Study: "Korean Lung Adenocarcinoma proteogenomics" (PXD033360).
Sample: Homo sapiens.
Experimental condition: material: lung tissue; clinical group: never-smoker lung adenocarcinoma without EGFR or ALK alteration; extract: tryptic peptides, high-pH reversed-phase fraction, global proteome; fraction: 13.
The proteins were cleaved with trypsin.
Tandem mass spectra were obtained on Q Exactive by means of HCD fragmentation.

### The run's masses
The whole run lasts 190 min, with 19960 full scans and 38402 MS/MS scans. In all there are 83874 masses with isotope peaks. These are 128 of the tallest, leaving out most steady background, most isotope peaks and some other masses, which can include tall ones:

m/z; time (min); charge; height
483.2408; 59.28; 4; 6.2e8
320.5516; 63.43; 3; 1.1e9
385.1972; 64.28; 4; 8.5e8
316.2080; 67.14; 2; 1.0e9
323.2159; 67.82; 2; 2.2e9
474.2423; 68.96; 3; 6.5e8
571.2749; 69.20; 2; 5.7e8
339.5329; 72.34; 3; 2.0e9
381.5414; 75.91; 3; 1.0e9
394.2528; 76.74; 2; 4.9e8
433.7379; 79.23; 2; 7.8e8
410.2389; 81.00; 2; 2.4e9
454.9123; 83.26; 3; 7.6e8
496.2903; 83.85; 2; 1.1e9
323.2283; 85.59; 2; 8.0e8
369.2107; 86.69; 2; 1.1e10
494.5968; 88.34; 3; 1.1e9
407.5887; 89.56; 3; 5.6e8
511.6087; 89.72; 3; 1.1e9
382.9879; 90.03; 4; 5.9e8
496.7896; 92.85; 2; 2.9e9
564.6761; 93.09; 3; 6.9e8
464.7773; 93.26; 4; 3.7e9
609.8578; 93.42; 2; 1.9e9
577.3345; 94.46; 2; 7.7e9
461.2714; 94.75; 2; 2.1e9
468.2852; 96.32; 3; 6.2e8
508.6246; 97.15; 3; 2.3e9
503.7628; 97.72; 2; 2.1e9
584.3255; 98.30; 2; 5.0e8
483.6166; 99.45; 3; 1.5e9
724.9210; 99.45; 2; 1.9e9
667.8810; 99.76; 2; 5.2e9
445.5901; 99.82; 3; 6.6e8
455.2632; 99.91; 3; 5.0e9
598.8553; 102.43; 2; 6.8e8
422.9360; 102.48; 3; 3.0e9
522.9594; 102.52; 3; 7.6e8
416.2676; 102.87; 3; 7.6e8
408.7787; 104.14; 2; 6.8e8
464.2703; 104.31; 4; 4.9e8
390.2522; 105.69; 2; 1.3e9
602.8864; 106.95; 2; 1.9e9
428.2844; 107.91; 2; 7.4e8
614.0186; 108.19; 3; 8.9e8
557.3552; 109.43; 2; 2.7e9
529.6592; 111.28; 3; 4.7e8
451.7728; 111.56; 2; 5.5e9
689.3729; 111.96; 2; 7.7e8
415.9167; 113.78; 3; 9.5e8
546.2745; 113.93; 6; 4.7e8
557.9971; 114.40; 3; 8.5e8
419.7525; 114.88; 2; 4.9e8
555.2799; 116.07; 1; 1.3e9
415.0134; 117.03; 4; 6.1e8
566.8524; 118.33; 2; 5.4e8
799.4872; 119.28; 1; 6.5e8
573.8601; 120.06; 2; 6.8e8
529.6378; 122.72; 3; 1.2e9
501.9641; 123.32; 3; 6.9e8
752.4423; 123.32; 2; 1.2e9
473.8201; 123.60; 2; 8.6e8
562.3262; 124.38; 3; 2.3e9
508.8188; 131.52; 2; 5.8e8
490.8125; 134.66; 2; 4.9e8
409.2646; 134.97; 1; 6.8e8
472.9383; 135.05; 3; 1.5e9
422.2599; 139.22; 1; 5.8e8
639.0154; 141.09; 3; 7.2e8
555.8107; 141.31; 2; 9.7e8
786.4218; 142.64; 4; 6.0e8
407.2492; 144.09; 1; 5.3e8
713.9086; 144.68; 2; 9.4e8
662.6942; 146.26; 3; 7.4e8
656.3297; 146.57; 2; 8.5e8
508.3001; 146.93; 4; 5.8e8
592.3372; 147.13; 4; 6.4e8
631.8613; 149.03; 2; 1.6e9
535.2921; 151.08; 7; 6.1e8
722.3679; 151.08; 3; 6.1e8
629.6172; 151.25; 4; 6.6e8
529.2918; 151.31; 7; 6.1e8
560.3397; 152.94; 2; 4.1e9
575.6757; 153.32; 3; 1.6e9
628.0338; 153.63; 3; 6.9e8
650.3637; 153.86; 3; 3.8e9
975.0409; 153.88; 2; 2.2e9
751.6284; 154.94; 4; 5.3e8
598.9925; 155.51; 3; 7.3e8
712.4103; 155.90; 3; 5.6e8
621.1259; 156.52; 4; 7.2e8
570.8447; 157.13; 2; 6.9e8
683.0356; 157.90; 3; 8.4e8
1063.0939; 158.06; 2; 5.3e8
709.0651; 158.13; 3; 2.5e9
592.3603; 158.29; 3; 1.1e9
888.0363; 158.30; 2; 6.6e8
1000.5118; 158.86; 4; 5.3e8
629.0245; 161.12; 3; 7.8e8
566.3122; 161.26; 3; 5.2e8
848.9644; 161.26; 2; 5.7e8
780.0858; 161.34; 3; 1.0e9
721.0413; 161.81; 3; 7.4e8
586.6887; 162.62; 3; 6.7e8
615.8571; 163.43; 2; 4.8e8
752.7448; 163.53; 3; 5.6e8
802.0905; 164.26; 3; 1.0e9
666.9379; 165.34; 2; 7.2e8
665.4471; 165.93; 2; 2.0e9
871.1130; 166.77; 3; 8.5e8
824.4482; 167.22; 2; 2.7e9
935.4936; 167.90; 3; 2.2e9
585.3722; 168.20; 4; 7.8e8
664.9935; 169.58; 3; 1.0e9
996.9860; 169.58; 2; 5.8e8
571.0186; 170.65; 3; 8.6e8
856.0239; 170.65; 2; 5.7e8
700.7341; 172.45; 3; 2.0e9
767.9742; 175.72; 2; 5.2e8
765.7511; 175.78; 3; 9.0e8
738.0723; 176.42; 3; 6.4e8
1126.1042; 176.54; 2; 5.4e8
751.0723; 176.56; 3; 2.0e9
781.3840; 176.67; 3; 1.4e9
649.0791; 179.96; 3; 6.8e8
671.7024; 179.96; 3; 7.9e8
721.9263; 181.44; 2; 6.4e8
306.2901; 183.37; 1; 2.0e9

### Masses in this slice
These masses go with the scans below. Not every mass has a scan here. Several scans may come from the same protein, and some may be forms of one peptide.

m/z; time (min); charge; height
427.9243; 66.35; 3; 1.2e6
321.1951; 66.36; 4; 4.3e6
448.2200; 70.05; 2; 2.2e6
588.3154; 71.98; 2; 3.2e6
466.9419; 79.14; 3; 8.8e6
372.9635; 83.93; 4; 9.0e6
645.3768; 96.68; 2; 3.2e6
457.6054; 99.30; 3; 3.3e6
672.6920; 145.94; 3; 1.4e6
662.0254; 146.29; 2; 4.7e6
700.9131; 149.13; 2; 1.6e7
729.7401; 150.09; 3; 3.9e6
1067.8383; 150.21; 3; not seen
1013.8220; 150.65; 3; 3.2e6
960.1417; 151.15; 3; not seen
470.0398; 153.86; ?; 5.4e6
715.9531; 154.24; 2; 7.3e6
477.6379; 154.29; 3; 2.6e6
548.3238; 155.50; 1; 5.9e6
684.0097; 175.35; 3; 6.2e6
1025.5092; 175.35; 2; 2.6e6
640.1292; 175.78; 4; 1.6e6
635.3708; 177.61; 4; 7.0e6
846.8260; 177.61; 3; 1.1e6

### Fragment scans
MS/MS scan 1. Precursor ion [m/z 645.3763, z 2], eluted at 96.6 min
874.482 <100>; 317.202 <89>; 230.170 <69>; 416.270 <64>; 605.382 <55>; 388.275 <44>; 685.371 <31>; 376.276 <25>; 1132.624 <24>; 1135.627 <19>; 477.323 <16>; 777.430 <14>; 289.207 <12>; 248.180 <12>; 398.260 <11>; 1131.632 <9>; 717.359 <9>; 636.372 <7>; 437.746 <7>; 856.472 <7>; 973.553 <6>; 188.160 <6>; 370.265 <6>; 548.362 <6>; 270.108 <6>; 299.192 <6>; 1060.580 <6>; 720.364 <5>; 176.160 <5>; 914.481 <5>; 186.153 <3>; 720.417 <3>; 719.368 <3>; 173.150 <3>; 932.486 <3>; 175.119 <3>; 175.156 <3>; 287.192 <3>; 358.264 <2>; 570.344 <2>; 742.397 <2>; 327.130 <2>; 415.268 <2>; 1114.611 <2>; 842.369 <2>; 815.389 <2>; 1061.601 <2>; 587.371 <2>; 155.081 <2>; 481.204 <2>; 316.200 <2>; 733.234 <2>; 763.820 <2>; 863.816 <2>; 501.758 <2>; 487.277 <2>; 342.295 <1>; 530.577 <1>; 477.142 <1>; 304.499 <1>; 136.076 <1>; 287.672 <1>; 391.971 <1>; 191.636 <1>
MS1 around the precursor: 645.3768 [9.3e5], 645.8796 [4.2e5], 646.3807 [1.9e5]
Interpreted peaks:
376.276 y1 +K[TMT6plex]
477.323 y2 +T
548.362 y3 +A
605.382 y4 +G
777.430 y6 +GD
874.482 y7 +P
437.746 y7 2+
973.553 y8 +V
487.277 y8 2+
317.202 b1 +[TMT6plex]-S
416.270 b2 +V
570.344 b4 +PG
685.371 b5 +D
742.397 b6 +G
914.481 b8 +AT
358.264 y1-H2O
587.371 y4-H2O
856.472 y7-H2O
398.260 b2-H2O
289.207 a1
388.275 a2
636.372 parent-H2O 2+
155.081 int(PG)
270.108 int(PGD)
327.130 int(PGDG)
230.170 whole tag
Suggested sequence: [TMT6plex]-SVPGDGATK[TMT6plex]
Confidence: very high
Could also be: n/a
Source protein: Zinc finger CCCH domain-containing protein 7A (ZC3H7A, Q8IWR0)

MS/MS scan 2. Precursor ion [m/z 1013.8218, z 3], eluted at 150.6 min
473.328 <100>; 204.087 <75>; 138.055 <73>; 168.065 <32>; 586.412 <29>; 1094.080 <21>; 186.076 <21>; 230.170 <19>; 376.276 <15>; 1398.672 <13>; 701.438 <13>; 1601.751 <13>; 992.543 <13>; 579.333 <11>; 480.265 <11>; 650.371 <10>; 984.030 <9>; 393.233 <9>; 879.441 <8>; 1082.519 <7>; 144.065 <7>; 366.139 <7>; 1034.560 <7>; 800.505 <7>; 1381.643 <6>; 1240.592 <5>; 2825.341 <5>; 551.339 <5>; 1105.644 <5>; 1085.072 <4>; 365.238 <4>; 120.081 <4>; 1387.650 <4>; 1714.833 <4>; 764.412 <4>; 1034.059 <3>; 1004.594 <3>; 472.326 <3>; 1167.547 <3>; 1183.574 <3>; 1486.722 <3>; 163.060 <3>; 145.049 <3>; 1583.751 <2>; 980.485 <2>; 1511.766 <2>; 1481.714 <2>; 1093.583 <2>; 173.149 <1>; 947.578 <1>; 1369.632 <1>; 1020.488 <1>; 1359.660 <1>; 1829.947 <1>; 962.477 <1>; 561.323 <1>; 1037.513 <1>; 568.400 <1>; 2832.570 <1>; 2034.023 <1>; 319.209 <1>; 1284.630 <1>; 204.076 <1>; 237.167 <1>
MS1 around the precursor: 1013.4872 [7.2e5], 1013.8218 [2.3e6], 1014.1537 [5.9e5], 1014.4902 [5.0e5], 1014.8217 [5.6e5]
Interpreted peaks:
376.276 y1 +K[TMT6plex]
473.328 y2 +P
237.167 y2 2+
586.412 y3 +I
701.438 y4 +D
800.505 y5 +V
947.578 y6 +F
1004.594 y7 +G
1105.644 y8 +T
393.233 b1 +[TMT6plex]-Y
480.265 b2 +S
579.333 b3 +V
650.371 b4 +A
764.412 b5 +N
879.441 b6 +D
980.485 b7 +T
1037.513 b8 +G
1398.672 b11 +FVD
1511.766 b12 +I
568.400 y3-H2O
561.323 b3-H2O
962.477 b7-H2O
1020.488 b8-NH3
1167.547 b9-NH3
1381.643 b11-NH3
365.238 a1
551.339 a3
138.055 HexNAc fragment
144.065 HexNAc fragment
168.065 HexNAc-2H2O
186.076 HexNAc-H2O
204.087 HexNAc
366.139 HexHexNAc
992.543 Y0 2+
1094.080 Y1 2+
120.081 F immonium
230.170 whole tag
Suggested sequence: [TMT6plex]-YSVAN[Glycan:HexNAc2Hex4]DTGFVDIPK[TMT6plex] isolated at M+1
Confidence: high
Could also be: n/a
Source protein: Procathepsin L (CTSL, P07711)

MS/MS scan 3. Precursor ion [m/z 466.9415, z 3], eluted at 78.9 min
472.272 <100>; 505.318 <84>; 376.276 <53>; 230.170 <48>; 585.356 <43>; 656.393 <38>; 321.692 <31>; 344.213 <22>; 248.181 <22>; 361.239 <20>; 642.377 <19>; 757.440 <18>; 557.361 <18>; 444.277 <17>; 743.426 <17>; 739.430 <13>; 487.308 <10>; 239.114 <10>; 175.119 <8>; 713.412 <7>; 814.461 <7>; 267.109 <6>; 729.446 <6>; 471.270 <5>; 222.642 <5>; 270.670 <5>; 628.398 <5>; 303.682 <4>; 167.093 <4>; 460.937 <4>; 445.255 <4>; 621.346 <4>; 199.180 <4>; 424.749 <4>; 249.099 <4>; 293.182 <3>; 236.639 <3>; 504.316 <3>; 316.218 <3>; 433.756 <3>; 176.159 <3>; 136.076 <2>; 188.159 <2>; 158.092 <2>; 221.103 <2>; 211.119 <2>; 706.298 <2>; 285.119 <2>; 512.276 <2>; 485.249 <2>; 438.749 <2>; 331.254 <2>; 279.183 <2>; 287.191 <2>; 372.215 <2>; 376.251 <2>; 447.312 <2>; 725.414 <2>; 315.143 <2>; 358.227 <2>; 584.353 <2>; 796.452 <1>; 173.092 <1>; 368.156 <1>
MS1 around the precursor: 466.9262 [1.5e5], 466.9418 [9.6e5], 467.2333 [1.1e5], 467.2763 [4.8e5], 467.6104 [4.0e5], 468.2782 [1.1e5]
Interpreted peaks:
376.276 y1 +K[TMT6plex]
505.318 y2 +E
642.377 y3 +H
321.692 y3 2+
743.426 y4 +T
372.215 y4 2+
814.461 y5 +A
344.213 b1 +[TMT6plex]-N
472.272 b2 +Q
585.356 b3 +I
656.393 b4 +A
757.440 b5 +T
512.276 b7 2+ +HE
487.308 y2-H2O
725.414 y4-H2O
796.452 y5-H2O
739.430 b5-H2O
438.749 b6-H2O 2+
316.218 a1
444.277 a2
557.361 a3
628.398 a4
729.446 a5
460.937 parent-H2O 3+
173.092 int(AT)
211.119 int(TH-CO)
221.103 int(TH-H2O)
239.114 int(TH)
249.099 int(HE-H2O)
267.109 int(HE)
368.156 int(THE)
230.170 whole tag
Suggested sequence: [TMT6plex]-NQIATHEK[TMT6plex]
Confidence: very high
Could also be: n/a
Source protein: Transport and Golgi organization protein 1 homolog (MIA3, Q5JRA6)

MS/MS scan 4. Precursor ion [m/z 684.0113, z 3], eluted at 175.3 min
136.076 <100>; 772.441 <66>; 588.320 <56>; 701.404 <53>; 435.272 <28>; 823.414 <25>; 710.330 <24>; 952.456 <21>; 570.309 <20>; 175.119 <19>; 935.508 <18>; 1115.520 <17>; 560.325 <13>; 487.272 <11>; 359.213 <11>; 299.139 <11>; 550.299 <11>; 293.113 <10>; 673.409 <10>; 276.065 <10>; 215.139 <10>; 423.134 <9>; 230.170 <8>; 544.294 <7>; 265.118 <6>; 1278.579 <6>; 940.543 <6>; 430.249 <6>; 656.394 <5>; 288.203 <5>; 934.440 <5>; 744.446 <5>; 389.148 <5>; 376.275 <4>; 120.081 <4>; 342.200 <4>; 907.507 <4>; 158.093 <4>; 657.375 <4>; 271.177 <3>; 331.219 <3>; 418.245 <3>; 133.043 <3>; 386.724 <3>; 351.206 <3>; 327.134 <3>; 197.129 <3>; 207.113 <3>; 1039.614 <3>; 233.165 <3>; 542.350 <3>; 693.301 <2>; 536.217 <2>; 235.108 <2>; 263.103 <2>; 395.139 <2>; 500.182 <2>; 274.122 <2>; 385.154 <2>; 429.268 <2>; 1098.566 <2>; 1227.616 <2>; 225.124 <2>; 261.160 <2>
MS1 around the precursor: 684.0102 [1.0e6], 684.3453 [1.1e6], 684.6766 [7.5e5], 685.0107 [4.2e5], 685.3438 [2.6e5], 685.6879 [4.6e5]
Interpreted peaks:
175.119 y1 +R
288.203 y2 +L
435.272 y3 +F
550.299 y4 +D
710.330 y5 +C[Carbamidomethyl]
823.414 y6 +I
952.456 y7 +E
1115.520 y8 +Y
1278.579 y9 +Y
359.213 b1 +[TMT6plex]-E
430.249 b2 +A
487.272 b3 +G
588.320 b4 +T
701.404 b5 +L
772.441 b6 +A
935.508 b7 +Y
1098.566 b8 +Y
1227.616 b9 +E
158.093 y1-NH3
271.177 y2-NH3
418.245 y3-NH3
693.301 y5-NH3
934.440 y7-H2O
570.309 b4-H2O
331.219 a1
560.325 a4
673.409 a5
744.446 a6
907.507 a7
197.129 int(TL-H2O)
207.113 int(AY-CO)
215.139 int(TL)
233.165 int(FL-CO)
235.108 int(AY)
261.160 int(FL)
263.103 int(DF)
265.118 int(YE-CO)
274.122 int(IC[Carbamidomethyl])
276.065 int(C[Carbamidomethyl]D)
293.113 int(YE)
299.139 int(YY-CO)
327.134 int(YY)
389.148 int(IC[Carbamidomethyl]D)
423.134 int(C[Carbamidomethyl]DF)
536.217 int(IC[Carbamidomethyl]DF)
120.081 F immonium
133.043 C(cam) immonium
136.076 Y immonium
230.170 whole tag
Suggested sequence: [TMT6plex]-EAGTLAYYEIC[Carbamidomethyl]DFLR
Confidence: very high
Could also be: n/a
Source protein: Chitinase-3-like protein 1 (CHI3L1, P36222)

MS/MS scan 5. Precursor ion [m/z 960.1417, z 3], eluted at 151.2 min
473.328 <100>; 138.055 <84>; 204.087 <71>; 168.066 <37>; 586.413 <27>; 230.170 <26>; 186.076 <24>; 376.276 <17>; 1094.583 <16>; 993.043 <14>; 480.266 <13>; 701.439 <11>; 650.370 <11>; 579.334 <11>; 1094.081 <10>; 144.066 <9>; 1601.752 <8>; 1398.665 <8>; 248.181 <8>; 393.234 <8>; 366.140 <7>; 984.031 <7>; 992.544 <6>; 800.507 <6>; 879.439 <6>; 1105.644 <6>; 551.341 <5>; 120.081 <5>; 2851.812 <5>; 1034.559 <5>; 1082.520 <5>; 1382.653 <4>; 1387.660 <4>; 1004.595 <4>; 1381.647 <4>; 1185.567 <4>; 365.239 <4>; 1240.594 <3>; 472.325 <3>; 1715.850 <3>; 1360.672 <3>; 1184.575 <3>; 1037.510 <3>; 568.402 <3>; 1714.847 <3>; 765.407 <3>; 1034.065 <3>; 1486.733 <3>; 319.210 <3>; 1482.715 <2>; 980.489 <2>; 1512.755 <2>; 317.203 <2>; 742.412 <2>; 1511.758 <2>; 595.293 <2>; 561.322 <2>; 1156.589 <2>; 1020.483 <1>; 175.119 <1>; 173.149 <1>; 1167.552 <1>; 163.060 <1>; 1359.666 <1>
Interpreted peaks:
376.276 y1 +K[TMT6plex]
473.328 y2 +P
586.413 y3 +I
701.439 y4 +D
800.507 y5 +V
1004.595 y7 +GF
1105.644 y8 +T
393.234 b1 +[TMT6plex]-Y
480.266 b2 +S
579.334 b3 +V
650.370 b4 +A
879.439 b6 +ND
980.489 b7 +T
1037.510 b8 +G
1184.575 b9 +F
1398.665 b11 +VD
1511.758 b12 +I
568.402 y3-H2O
561.322 b3-H2O
1020.483 b8-NH3
1167.552 b9-NH3
1381.647 b11-NH3
365.239 a1
551.341 a3
1156.589 a9
138.055 HexNAc fragment
144.066 HexNAc fragment
168.066 HexNAc-2H2O
186.076 HexNAc-H2O
204.087 HexNAc
366.140 HexHexNAc
992.544 Y0 2+
1094.081 Y1 2+
120.081 F immonium
230.170 whole tag
993.043 Y0 2+ isotope
1094.583 Y1 2+ isotope
1382.653 b11-NH3 isotope
1512.755 b12 isotope
Suggested sequence: [TMT6plex]-YSVAN[Glycan:HexNAc2Hex3]DTGFVDIPK[TMT6plex] isolated at M+2
Confidence: high
Could also be: n/a
Source protein: Procathepsin L (CTSL, P07711)

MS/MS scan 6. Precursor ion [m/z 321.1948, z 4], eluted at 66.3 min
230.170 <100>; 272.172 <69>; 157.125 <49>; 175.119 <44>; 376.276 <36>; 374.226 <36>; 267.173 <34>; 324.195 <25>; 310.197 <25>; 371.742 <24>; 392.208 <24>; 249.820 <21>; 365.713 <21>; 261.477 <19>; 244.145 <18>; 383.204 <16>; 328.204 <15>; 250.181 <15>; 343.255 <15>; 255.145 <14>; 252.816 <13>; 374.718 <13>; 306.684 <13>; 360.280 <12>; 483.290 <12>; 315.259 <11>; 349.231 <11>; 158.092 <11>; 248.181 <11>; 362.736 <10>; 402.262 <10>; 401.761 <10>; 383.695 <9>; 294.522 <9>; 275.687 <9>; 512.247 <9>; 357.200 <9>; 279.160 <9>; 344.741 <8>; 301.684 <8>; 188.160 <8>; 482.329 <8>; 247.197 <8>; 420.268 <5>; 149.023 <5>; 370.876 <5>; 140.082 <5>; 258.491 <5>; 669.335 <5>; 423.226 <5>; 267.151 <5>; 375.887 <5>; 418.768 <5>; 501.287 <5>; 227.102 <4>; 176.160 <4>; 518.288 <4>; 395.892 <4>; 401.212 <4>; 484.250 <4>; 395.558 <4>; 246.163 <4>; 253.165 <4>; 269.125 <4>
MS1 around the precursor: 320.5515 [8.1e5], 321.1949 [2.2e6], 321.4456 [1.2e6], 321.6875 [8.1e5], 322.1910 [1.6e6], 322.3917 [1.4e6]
Interpreted peaks:
175.119 y1 +R
272.172 y2 +P
401.212 y3 +E
279.160 y4 2+ +R
392.208 y6 2+ +PE
343.255 b1 +[TMT6plex]-L
250.181 b2 2+ +R
294.522 b5 3+ +PER
158.092 y1-NH3
255.145 y2-NH3
383.204 y3-H2O
669.335 y5-NH3
383.695 y6-NH3 2+
482.329 b2-NH3
315.259 a1
512.247 int(PERE)
230.170 whole tag
Suggested sequence: [TMT6plex]-LRPEREPR
Confidence: very high
Could also be: n/a
Source protein: Transcription intermediary factor 1-beta (TRIM28, Q13263)

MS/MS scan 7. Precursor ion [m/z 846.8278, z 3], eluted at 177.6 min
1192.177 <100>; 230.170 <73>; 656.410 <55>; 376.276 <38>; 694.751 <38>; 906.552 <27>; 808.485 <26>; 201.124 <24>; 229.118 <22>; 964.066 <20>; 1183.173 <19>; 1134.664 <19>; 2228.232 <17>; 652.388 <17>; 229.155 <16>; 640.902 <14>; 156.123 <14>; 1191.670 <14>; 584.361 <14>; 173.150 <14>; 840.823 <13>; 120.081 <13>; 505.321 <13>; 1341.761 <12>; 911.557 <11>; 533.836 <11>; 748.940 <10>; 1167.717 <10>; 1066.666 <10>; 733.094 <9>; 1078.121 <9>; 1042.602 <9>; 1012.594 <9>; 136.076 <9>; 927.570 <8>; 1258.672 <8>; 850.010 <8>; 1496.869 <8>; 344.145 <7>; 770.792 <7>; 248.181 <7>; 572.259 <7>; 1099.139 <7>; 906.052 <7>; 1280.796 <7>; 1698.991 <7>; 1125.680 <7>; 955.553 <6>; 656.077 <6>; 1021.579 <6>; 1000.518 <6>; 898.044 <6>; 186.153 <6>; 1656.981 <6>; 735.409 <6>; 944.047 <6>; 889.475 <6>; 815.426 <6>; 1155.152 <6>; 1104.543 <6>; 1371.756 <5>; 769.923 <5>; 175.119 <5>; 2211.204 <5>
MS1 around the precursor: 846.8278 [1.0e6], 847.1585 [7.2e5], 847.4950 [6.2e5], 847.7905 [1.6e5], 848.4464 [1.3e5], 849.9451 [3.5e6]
Interpreted peaks:
376.276 y1 +K[TMT6plex]
505.321 y2 +E
652.388 y3 +F
1066.666 y5 +GK[TMT6plex]
533.836 y5 2+
1167.717 y6 +T
584.361 y6 2+
1280.796 y7 +L
640.902 y7 2+
1496.869 y9 +SE
748.940 y9 2+
927.570 y10 2+ +K[TMT6plex]
1099.139 y13 2+ +DDL
733.094 y13 3+
770.792 y14 3+ +L
808.485 y15 3+ +L
229.118 b2 +DL
572.259 b5 +LDD
1042.602 b7 +LK[TMT6plex]
1258.672 b9 +SE
1371.756 b10 +L
944.047 b13 2+ +TGK[TMT6plex]
201.124 a2
840.823 parent-H2O 3+
344.145 int(LDD)
120.081 F immonium
230.170 whole tag
Suggested sequence: DLLDDLK[TMT6plex]SELTGK[TMT6plex]FEK[TMT6plex]
Confidence: very high
Could also be: n/a
Source protein: Annexin A5 (ANXA5, P08758)

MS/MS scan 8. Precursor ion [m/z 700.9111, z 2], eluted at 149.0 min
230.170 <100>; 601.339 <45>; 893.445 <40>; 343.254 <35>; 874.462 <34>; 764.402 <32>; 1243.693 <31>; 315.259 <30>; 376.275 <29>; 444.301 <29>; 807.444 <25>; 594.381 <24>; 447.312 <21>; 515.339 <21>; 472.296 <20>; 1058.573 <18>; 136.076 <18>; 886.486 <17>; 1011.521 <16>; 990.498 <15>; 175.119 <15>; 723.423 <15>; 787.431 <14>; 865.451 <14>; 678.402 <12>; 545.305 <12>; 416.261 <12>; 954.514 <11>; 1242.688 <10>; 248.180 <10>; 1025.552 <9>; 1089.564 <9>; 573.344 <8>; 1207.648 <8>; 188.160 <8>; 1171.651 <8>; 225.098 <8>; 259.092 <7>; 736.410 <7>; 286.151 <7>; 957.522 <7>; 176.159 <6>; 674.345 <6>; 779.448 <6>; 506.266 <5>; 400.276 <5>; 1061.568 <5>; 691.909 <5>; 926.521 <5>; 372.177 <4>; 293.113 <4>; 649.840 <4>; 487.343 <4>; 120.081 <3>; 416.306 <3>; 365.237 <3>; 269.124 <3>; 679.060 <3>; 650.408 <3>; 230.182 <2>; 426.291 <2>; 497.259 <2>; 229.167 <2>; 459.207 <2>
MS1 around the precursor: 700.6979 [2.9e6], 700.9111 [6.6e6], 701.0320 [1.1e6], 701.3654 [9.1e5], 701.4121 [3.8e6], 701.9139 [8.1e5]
Interpreted peaks:
376.275 y1 +K[TMT6plex]
447.312 y2 +A
594.381 y3 +F
723.423 y4 +E
886.486 y5 +Y
957.522 y6 +A
1058.573 y7 +T
343.254 b1 +[TMT6plex]-L
444.301 b2 +T
515.339 b3 +A
678.402 b4 +Y
807.444 b5 +E
954.514 b6 +F
1025.552 b7 +A
426.291 b2-H2O
315.259 a1
416.306 a2
487.343 a3
650.408 a4
779.448 a5
926.521 a6
691.909 parent-H2O 2+
120.081 F immonium
136.076 Y immonium
230.170 whole tag
Suggested sequence: [TMT6plex]-LTAYEFAK[TMT6plex]
Confidence: very high
Could also be: n/a
Source protein: Estradiol 17-beta-dehydrogenase 11 (HSD17B11, Q8NBQ5)

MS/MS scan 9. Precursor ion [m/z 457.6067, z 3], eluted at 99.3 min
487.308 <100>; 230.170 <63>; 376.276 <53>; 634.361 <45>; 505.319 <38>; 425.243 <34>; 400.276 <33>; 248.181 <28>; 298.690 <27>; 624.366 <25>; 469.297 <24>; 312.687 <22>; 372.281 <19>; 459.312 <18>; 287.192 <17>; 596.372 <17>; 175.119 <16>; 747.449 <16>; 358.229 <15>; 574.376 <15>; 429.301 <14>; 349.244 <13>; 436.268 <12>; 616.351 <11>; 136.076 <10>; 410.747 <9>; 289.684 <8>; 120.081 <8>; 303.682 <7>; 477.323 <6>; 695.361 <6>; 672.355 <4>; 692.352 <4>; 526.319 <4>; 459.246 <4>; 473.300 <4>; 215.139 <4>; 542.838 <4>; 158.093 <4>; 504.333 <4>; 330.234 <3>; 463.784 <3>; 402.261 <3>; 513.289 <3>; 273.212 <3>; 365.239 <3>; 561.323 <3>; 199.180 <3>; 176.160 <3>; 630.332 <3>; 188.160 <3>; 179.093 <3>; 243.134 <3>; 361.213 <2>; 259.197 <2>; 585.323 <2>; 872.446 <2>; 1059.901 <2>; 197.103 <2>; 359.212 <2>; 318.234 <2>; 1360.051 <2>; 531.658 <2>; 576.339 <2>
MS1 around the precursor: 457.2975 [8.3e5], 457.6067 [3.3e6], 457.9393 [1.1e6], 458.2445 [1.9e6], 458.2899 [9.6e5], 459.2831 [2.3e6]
Interpreted peaks:
376.276 y1 +K[TMT6plex]
505.319 y2 +E
634.361 y3 +E
747.449 y4 +L
287.192 b1 +[TMT6plex]-G
400.276 b2 +I
487.308 b3 +S
624.366 b4 +H
312.687 b4 2+
616.351 y3-H2O
469.297 b3-H2O
303.682 b4-H2O 2+
259.197 a1
372.281 a2
459.312 a3
596.372 a4
215.139 int(LE-CO)
243.134 int(LE)
230.170 whole tag
Suggested sequence: [TMT6plex]-GISHLEEK[TMT6plex]
Confidence: very high
Could also be: n/a
Source protein: Splicing factor Cactin (CACTIN, Q8WUQ7)

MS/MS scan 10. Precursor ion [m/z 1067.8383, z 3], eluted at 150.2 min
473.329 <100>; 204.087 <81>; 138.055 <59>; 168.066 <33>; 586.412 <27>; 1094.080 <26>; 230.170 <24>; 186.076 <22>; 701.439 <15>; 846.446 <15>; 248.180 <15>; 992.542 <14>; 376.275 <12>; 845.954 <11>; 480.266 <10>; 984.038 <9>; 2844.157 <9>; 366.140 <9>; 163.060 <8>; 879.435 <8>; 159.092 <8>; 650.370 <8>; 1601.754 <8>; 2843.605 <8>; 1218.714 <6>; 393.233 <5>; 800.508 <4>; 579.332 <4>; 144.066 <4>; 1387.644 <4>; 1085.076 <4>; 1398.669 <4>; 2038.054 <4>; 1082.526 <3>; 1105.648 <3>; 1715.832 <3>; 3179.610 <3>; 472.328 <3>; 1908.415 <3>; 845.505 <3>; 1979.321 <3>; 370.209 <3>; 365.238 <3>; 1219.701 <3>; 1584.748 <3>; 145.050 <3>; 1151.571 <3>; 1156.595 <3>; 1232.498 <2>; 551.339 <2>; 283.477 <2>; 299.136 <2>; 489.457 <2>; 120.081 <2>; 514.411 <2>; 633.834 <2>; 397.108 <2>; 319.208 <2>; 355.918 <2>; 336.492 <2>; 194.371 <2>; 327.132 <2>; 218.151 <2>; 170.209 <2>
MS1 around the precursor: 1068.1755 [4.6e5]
Interpreted peaks:
376.275 y1 +K[TMT6plex]
473.329 y2 +P
586.412 y3 +I
701.439 y4 +D
800.508 y5 +V
1105.648 y8 +TGF
393.233 b1 +[TMT6plex]-Y
480.266 b2 +S
579.332 b3 +V
650.370 b4 +A
879.435 b6 +ND
1398.669 b11
365.238 a1
551.339 a3
138.055 HexNAc fragment
144.066 HexNAc fragment
168.066 HexNAc-2H2O
186.076 HexNAc-H2O
204.087 HexNAc
366.140 HexHexNAc
992.542 Y0 2+
1094.080 Y1 2+
120.081 F immonium
230.170 whole tag
Suggested sequence: [TMT6plex]-YSVAN[Glycan:HexNAc2Hex5]DTGFVDIPK[TMT6plex] isolated at M+1
Confidence: high
Could also be: n/a
Source protein: Procathepsin L (CTSL, P07711)

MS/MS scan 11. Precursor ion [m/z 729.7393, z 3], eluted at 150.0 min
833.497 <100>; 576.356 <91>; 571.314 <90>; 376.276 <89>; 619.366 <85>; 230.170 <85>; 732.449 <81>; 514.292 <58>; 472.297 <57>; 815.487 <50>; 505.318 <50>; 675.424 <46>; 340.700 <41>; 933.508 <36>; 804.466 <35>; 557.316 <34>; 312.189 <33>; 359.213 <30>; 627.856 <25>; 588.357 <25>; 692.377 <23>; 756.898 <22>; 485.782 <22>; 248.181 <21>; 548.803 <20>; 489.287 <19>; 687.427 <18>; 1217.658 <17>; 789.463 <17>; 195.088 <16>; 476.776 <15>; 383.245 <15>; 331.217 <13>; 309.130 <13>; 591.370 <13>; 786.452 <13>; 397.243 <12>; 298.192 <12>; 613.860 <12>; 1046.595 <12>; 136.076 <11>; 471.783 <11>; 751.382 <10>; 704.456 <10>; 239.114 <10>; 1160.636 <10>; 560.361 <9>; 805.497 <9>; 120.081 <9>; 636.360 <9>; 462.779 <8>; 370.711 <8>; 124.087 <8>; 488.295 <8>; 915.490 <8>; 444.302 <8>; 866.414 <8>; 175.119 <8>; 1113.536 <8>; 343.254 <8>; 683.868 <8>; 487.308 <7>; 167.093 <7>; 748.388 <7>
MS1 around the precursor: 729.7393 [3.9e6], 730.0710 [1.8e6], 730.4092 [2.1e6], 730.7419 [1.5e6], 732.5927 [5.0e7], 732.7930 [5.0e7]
Interpreted peaks:
376.276 y1 +K[TMT6plex]
505.318 y2 +E
576.356 y3 +A
675.424 y4 +V
804.466 y5 +E
933.508 y6 +E
1046.595 y7 +L
1160.636 y8 +N
1217.658 y9 +G
359.213 b1 +[TMT6plex]-E
472.297 b2 +L
619.366 b3 +F
732.449 b4 +L
833.497 b5 +T
485.782 b6 2+ +H
514.292 b7 2+ +G
571.314 b8 2+ +N
627.856 b9 2+ +L
692.377 b10 2+ +E
756.898 b11 2+ +E
487.308 y2-H2O
488.295 y2-NH3
786.452 y5-H2O
915.490 y6-H2O
815.487 b5-H2O
476.776 b6-H2O 2+
683.868 b10-NH3 2+
748.388 b11-NH3 2+
331.217 a1
444.302 a2
591.370 a3
704.456 a4
805.497 a5
167.093 int(HG-CO)
195.088 int(HG)
239.114 int(TH)
309.130 int(HGN)
120.081 F immonium
230.170 whole tag
Suggested sequence: [TMT6plex]-ELFLTHGNLEEVAEK[TMT6plex]
Confidence: very high
Could also be: n/a
Source protein: HAUS augmin-like complex subunit 3 (HAUS3, Q68CZ6)

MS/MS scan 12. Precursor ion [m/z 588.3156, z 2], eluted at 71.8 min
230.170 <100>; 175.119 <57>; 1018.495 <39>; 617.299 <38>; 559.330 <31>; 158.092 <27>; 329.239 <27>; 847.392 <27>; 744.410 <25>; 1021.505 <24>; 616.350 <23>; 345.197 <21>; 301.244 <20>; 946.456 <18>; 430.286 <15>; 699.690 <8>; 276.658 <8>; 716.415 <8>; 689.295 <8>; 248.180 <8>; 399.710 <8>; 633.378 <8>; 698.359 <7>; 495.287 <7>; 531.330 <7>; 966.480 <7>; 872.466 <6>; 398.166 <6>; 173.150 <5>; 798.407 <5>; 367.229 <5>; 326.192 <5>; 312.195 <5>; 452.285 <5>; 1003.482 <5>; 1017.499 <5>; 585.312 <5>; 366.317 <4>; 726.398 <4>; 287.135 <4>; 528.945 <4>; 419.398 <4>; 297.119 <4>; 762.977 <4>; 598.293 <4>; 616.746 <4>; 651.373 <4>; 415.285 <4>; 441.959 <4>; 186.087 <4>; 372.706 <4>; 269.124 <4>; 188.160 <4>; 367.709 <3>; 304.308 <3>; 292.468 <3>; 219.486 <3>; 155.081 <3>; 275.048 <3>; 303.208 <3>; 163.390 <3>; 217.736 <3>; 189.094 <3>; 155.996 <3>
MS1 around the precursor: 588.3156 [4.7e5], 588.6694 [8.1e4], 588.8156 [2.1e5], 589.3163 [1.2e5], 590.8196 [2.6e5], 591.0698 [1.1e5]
Interpreted peaks:
175.119 y1 +R
617.299 y5
847.392 y7 +TE
329.239 b1 +[TMT6plex]-V
430.286 b2 +T
559.330 b3 +E
616.350 b4 +G
744.410 b5 +Q
872.466 b6 +Q
158.092 y1-NH3
287.135 y2-NH3
726.398 b5-H2O
301.244 a1
531.330 a3
716.415 a5
186.087 int(GQ)
230.170 whole tag
Suggested sequence: [TMT6plex]-VTEGQQER
Confidence: very high
Could also be: n/a
Source protein: Transcription intermediary factor 1-beta (TRIM28, Q13263)

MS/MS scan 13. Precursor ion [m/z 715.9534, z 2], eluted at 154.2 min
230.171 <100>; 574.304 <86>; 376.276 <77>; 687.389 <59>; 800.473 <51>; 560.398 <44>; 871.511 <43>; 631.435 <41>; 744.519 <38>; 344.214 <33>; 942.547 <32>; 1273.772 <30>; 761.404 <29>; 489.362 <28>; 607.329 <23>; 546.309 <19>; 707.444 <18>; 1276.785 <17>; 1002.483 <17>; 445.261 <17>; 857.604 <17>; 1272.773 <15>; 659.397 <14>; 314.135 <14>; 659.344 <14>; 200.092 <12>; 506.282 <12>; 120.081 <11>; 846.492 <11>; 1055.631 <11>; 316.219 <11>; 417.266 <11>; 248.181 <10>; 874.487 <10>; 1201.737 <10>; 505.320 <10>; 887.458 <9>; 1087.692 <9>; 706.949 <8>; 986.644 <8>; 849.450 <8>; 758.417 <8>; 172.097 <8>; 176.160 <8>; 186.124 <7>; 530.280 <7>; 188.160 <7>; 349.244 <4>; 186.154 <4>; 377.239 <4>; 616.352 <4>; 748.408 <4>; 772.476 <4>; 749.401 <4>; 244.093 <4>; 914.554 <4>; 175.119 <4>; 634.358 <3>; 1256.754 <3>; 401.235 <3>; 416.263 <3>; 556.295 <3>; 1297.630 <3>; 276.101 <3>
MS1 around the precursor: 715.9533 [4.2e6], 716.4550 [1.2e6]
Interpreted peaks:
376.276 y1 +K[TMT6plex]
489.362 y2 +L
560.398 y3 +A
631.435 y4 +A
316.219 y4 2+
744.519 y5 +L
857.604 y6 +I
986.644 y7 +E
1087.692 y8 +T
344.214 b1 +[TMT6plex]-N
445.261 b2 +T
574.304 b3 +E
687.389 b4 +I
800.473 b5 +L
871.511 b6 +A
942.547 b7 +A
1055.631 b8 +L
556.295 b3-H2O
417.266 a2
546.309 a3
659.397 a4
772.476 a5
914.554 a7
706.949 parent-H2O 2+
707.444 parent-NH3 2+
230.171 whole tag
Suggested sequence: [TMT6plex]-NTEILAALK[TMT6plex]
Confidence: very high
Could also be: n/a
Source protein: Protein MON2 homolog (MON2, Q7Z3U7)

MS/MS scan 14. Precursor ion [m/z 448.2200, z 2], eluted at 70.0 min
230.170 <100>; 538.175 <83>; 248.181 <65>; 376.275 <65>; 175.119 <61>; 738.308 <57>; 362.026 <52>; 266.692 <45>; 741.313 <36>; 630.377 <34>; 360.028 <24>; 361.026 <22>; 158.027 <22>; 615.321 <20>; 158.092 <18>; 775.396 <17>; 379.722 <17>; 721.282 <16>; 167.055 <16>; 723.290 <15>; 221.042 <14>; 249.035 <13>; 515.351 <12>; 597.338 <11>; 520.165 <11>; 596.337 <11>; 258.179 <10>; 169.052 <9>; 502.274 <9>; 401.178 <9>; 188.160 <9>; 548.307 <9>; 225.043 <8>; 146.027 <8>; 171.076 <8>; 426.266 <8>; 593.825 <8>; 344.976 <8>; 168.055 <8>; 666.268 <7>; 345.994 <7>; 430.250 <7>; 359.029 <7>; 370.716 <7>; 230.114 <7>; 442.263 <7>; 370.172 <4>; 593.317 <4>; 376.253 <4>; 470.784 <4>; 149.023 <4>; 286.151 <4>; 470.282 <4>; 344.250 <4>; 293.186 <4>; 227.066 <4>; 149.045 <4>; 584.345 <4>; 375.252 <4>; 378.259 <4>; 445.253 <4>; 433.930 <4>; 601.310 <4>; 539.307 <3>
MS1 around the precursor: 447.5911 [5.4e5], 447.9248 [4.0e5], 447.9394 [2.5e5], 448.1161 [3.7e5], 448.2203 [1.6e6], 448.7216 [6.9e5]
Interpreted peaks: none made
Suggested sequence: unidentified

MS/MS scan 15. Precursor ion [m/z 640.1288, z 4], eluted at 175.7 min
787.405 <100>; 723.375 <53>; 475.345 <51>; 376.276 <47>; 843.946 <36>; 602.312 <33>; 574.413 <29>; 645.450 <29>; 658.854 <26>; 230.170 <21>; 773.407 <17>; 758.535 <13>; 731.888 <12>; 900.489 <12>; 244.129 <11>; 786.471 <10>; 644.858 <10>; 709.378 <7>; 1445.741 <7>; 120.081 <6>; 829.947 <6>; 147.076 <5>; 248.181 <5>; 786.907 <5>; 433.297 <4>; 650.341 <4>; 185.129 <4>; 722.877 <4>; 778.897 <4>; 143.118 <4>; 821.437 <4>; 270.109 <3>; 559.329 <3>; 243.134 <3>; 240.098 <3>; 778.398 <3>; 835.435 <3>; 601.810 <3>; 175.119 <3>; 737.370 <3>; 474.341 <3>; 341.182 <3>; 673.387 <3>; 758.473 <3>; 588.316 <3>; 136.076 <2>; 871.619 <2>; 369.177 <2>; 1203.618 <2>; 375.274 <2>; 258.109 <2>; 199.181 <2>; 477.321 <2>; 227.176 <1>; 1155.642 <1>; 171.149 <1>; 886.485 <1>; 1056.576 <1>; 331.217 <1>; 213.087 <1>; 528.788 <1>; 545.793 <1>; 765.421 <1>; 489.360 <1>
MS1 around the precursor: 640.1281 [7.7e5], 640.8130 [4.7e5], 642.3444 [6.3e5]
Interpreted peaks:
376.276 y1 +K[TMT6plex]
475.345 y2 +V
574.413 y3 +V
645.450 y4 +A
758.535 y5 +L
871.619 y6 +L
331.217 b1 +[TMT6plex]-T
559.329 b3 +ID
1203.618 b9
602.312 b9 2+
658.854 b10 2+ +L
1445.741 b11 +E
723.375 b11 2+
787.405 b12 2+ +Q
843.946 b13 2+ +L
900.489 b14 2+ +L
650.341 b10-NH3 2+
778.398 b12-H2O 2+
778.897 b12-NH3 2+
835.435 b13-NH3 2+
185.129 int(LA)
199.181 int(LL-CO)
227.176 int(LL)
240.098 int(EQ-H2O)
243.134 int(LE)
258.109 int(EQ)
230.170 whole tag
Suggested sequence: [TMT6plex]-TIDRETSGNLEQLLLAVVK[TMT6plex]
Confidence: very high
Could also be: n/a
Source protein: Annexin A5 (ANXA5, P08758)

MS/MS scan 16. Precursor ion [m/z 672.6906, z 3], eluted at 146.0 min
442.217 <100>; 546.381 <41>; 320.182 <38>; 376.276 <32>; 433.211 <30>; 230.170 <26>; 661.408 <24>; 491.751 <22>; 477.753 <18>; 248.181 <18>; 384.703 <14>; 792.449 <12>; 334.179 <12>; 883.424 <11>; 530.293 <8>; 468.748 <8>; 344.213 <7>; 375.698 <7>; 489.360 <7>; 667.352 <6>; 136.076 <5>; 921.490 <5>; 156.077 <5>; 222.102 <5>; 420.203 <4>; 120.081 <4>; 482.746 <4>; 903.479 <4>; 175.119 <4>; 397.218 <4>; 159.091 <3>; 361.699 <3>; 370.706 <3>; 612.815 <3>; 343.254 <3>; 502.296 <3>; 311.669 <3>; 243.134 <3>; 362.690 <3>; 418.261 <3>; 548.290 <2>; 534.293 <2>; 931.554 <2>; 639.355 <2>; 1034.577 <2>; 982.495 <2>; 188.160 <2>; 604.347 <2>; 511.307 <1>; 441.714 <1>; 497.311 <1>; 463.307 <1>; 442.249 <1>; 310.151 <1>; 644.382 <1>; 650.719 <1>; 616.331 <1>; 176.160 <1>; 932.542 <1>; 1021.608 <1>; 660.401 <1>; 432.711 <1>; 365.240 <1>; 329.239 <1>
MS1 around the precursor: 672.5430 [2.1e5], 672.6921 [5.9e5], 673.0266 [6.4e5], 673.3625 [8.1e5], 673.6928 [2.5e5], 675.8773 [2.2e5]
Interpreted peaks:
376.276 y1 +K[TMT6plex]
489.360 y2 +I
546.381 y3 +G
661.408 y4 +N[Deamidated]
792.449 y5 +M
921.490 y6 +E
1034.577 y7 +I
344.213 b1 +[TMT6plex]-N
530.293 b2 +W
667.352 b3 +H
334.179 b3 2+
384.703 b4 2+ +T
883.424 b5 +D
442.217 b5 2+
982.495 b6 +V
491.751 b6 2+
548.290 b7 2+ +I
612.815 b8 2+ +E
644.382 y4-NH3
903.479 y6-H2O
616.331 y9-NH3 2+
375.698 b4-H2O 2+
433.211 b5-H2O 2+
482.746 b6-H2O 2+
502.296 a2
639.355 a3
243.134 int(IE)
159.091 W immonium
230.170 whole tag
Suggested sequence: [TMT6plex]-NWHTDVIEMN[Deamidated]GIK[TMT6plex]
Confidence: very high
Could also be: n/a
Source protein: Active breakpoint cluster region-related protein (ABR, Q12979)

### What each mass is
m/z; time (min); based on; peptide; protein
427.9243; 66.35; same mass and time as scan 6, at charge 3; [TMT6plex]-LRPEREPR; TRIM28
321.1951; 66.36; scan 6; [TMT6plex]-LRPEREPR; TRIM28
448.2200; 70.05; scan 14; unknown; -
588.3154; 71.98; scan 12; [TMT6plex]-VTEGQQER; TRIM28
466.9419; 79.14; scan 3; [TMT6plex]-NQIATHEK[TMT6plex]; MIA3
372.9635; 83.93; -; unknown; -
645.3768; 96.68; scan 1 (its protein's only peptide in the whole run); [TMT6plex]-SVPGDGATK[TMT6plex]; ZC3H7A (rests on one peptide)
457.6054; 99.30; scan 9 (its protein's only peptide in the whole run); [TMT6plex]-GISHLEEK[TMT6plex]; CACTIN (rests on one peptide)
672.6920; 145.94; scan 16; [TMT6plex]-NWHTDVIEMN[Deamidated]GIK[TMT6plex]; ABR
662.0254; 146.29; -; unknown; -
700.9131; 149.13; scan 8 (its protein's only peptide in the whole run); [TMT6plex]-LTAYEFAK[TMT6plex]; HSD17B11 (rests on one peptide)
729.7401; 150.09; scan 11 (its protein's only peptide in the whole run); [TMT6plex]-ELFLTHGNLEEVAEK[TMT6plex]; HAUS3 (rests on one peptide)
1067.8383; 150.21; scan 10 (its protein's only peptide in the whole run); [TMT6plex]-YSVAN[Glycan:HexNAc2Hex5]DTGFVDIPK[TMT6plex] isolated at M+1; CTSL (rests on one peptide)
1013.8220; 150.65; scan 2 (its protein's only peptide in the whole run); [TMT6plex]-YSVAN[Glycan:HexNAc2Hex4]DTGFVDIPK[TMT6plex] isolated at M+1; CTSL (rests on one peptide)
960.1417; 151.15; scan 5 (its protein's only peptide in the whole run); [TMT6plex]-YSVAN[Glycan:HexNAc2Hex3]DTGFVDIPK[TMT6plex] isolated at M+2; CTSL (rests on one peptide)
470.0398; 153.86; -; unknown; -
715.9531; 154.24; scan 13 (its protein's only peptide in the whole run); [TMT6plex]-NTEILAALK[TMT6plex]; MON2 (rests on one peptide)
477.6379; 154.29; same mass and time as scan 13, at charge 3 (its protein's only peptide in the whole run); [TMT6plex]-NTEILAALK[TMT6plex]; MON2 (rests on one peptide)
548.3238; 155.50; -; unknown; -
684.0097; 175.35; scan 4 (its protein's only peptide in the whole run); [TMT6plex]-EAGTLAYYEIC[Carbamidomethyl]DFLR; CHI3L1 (rests on one peptide)
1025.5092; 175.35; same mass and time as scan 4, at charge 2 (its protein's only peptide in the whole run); [TMT6plex]-EAGTLAYYEIC[Carbamidomethyl]DFLR; CHI3L1 (rests on one peptide)
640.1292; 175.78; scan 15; [TMT6plex]-TIDRETSGNLEQLLLAVVK[TMT6plex]; ANXA5
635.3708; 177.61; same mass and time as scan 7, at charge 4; DLLDDLK[TMT6plex]SELTGK[TMT6plex]FEK[TMT6plex]; ANXA5
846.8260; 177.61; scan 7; DLLDDLK[TMT6plex]SELTGK[TMT6plex]FEK[TMT6plex]; ANXA5

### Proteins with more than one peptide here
- Scans 6 and 12: 2 peptides of Transcription intermediary factor 1-beta (TRIM28, Q13263). These scans cover residues 72-79 and 320-327 of its 835 residues.
- Scans 7 and 15: 2 peptides of Annexin A5 (ANXA5, P08758). These scans cover residues 64-79 and 224-242 of its 320 residues.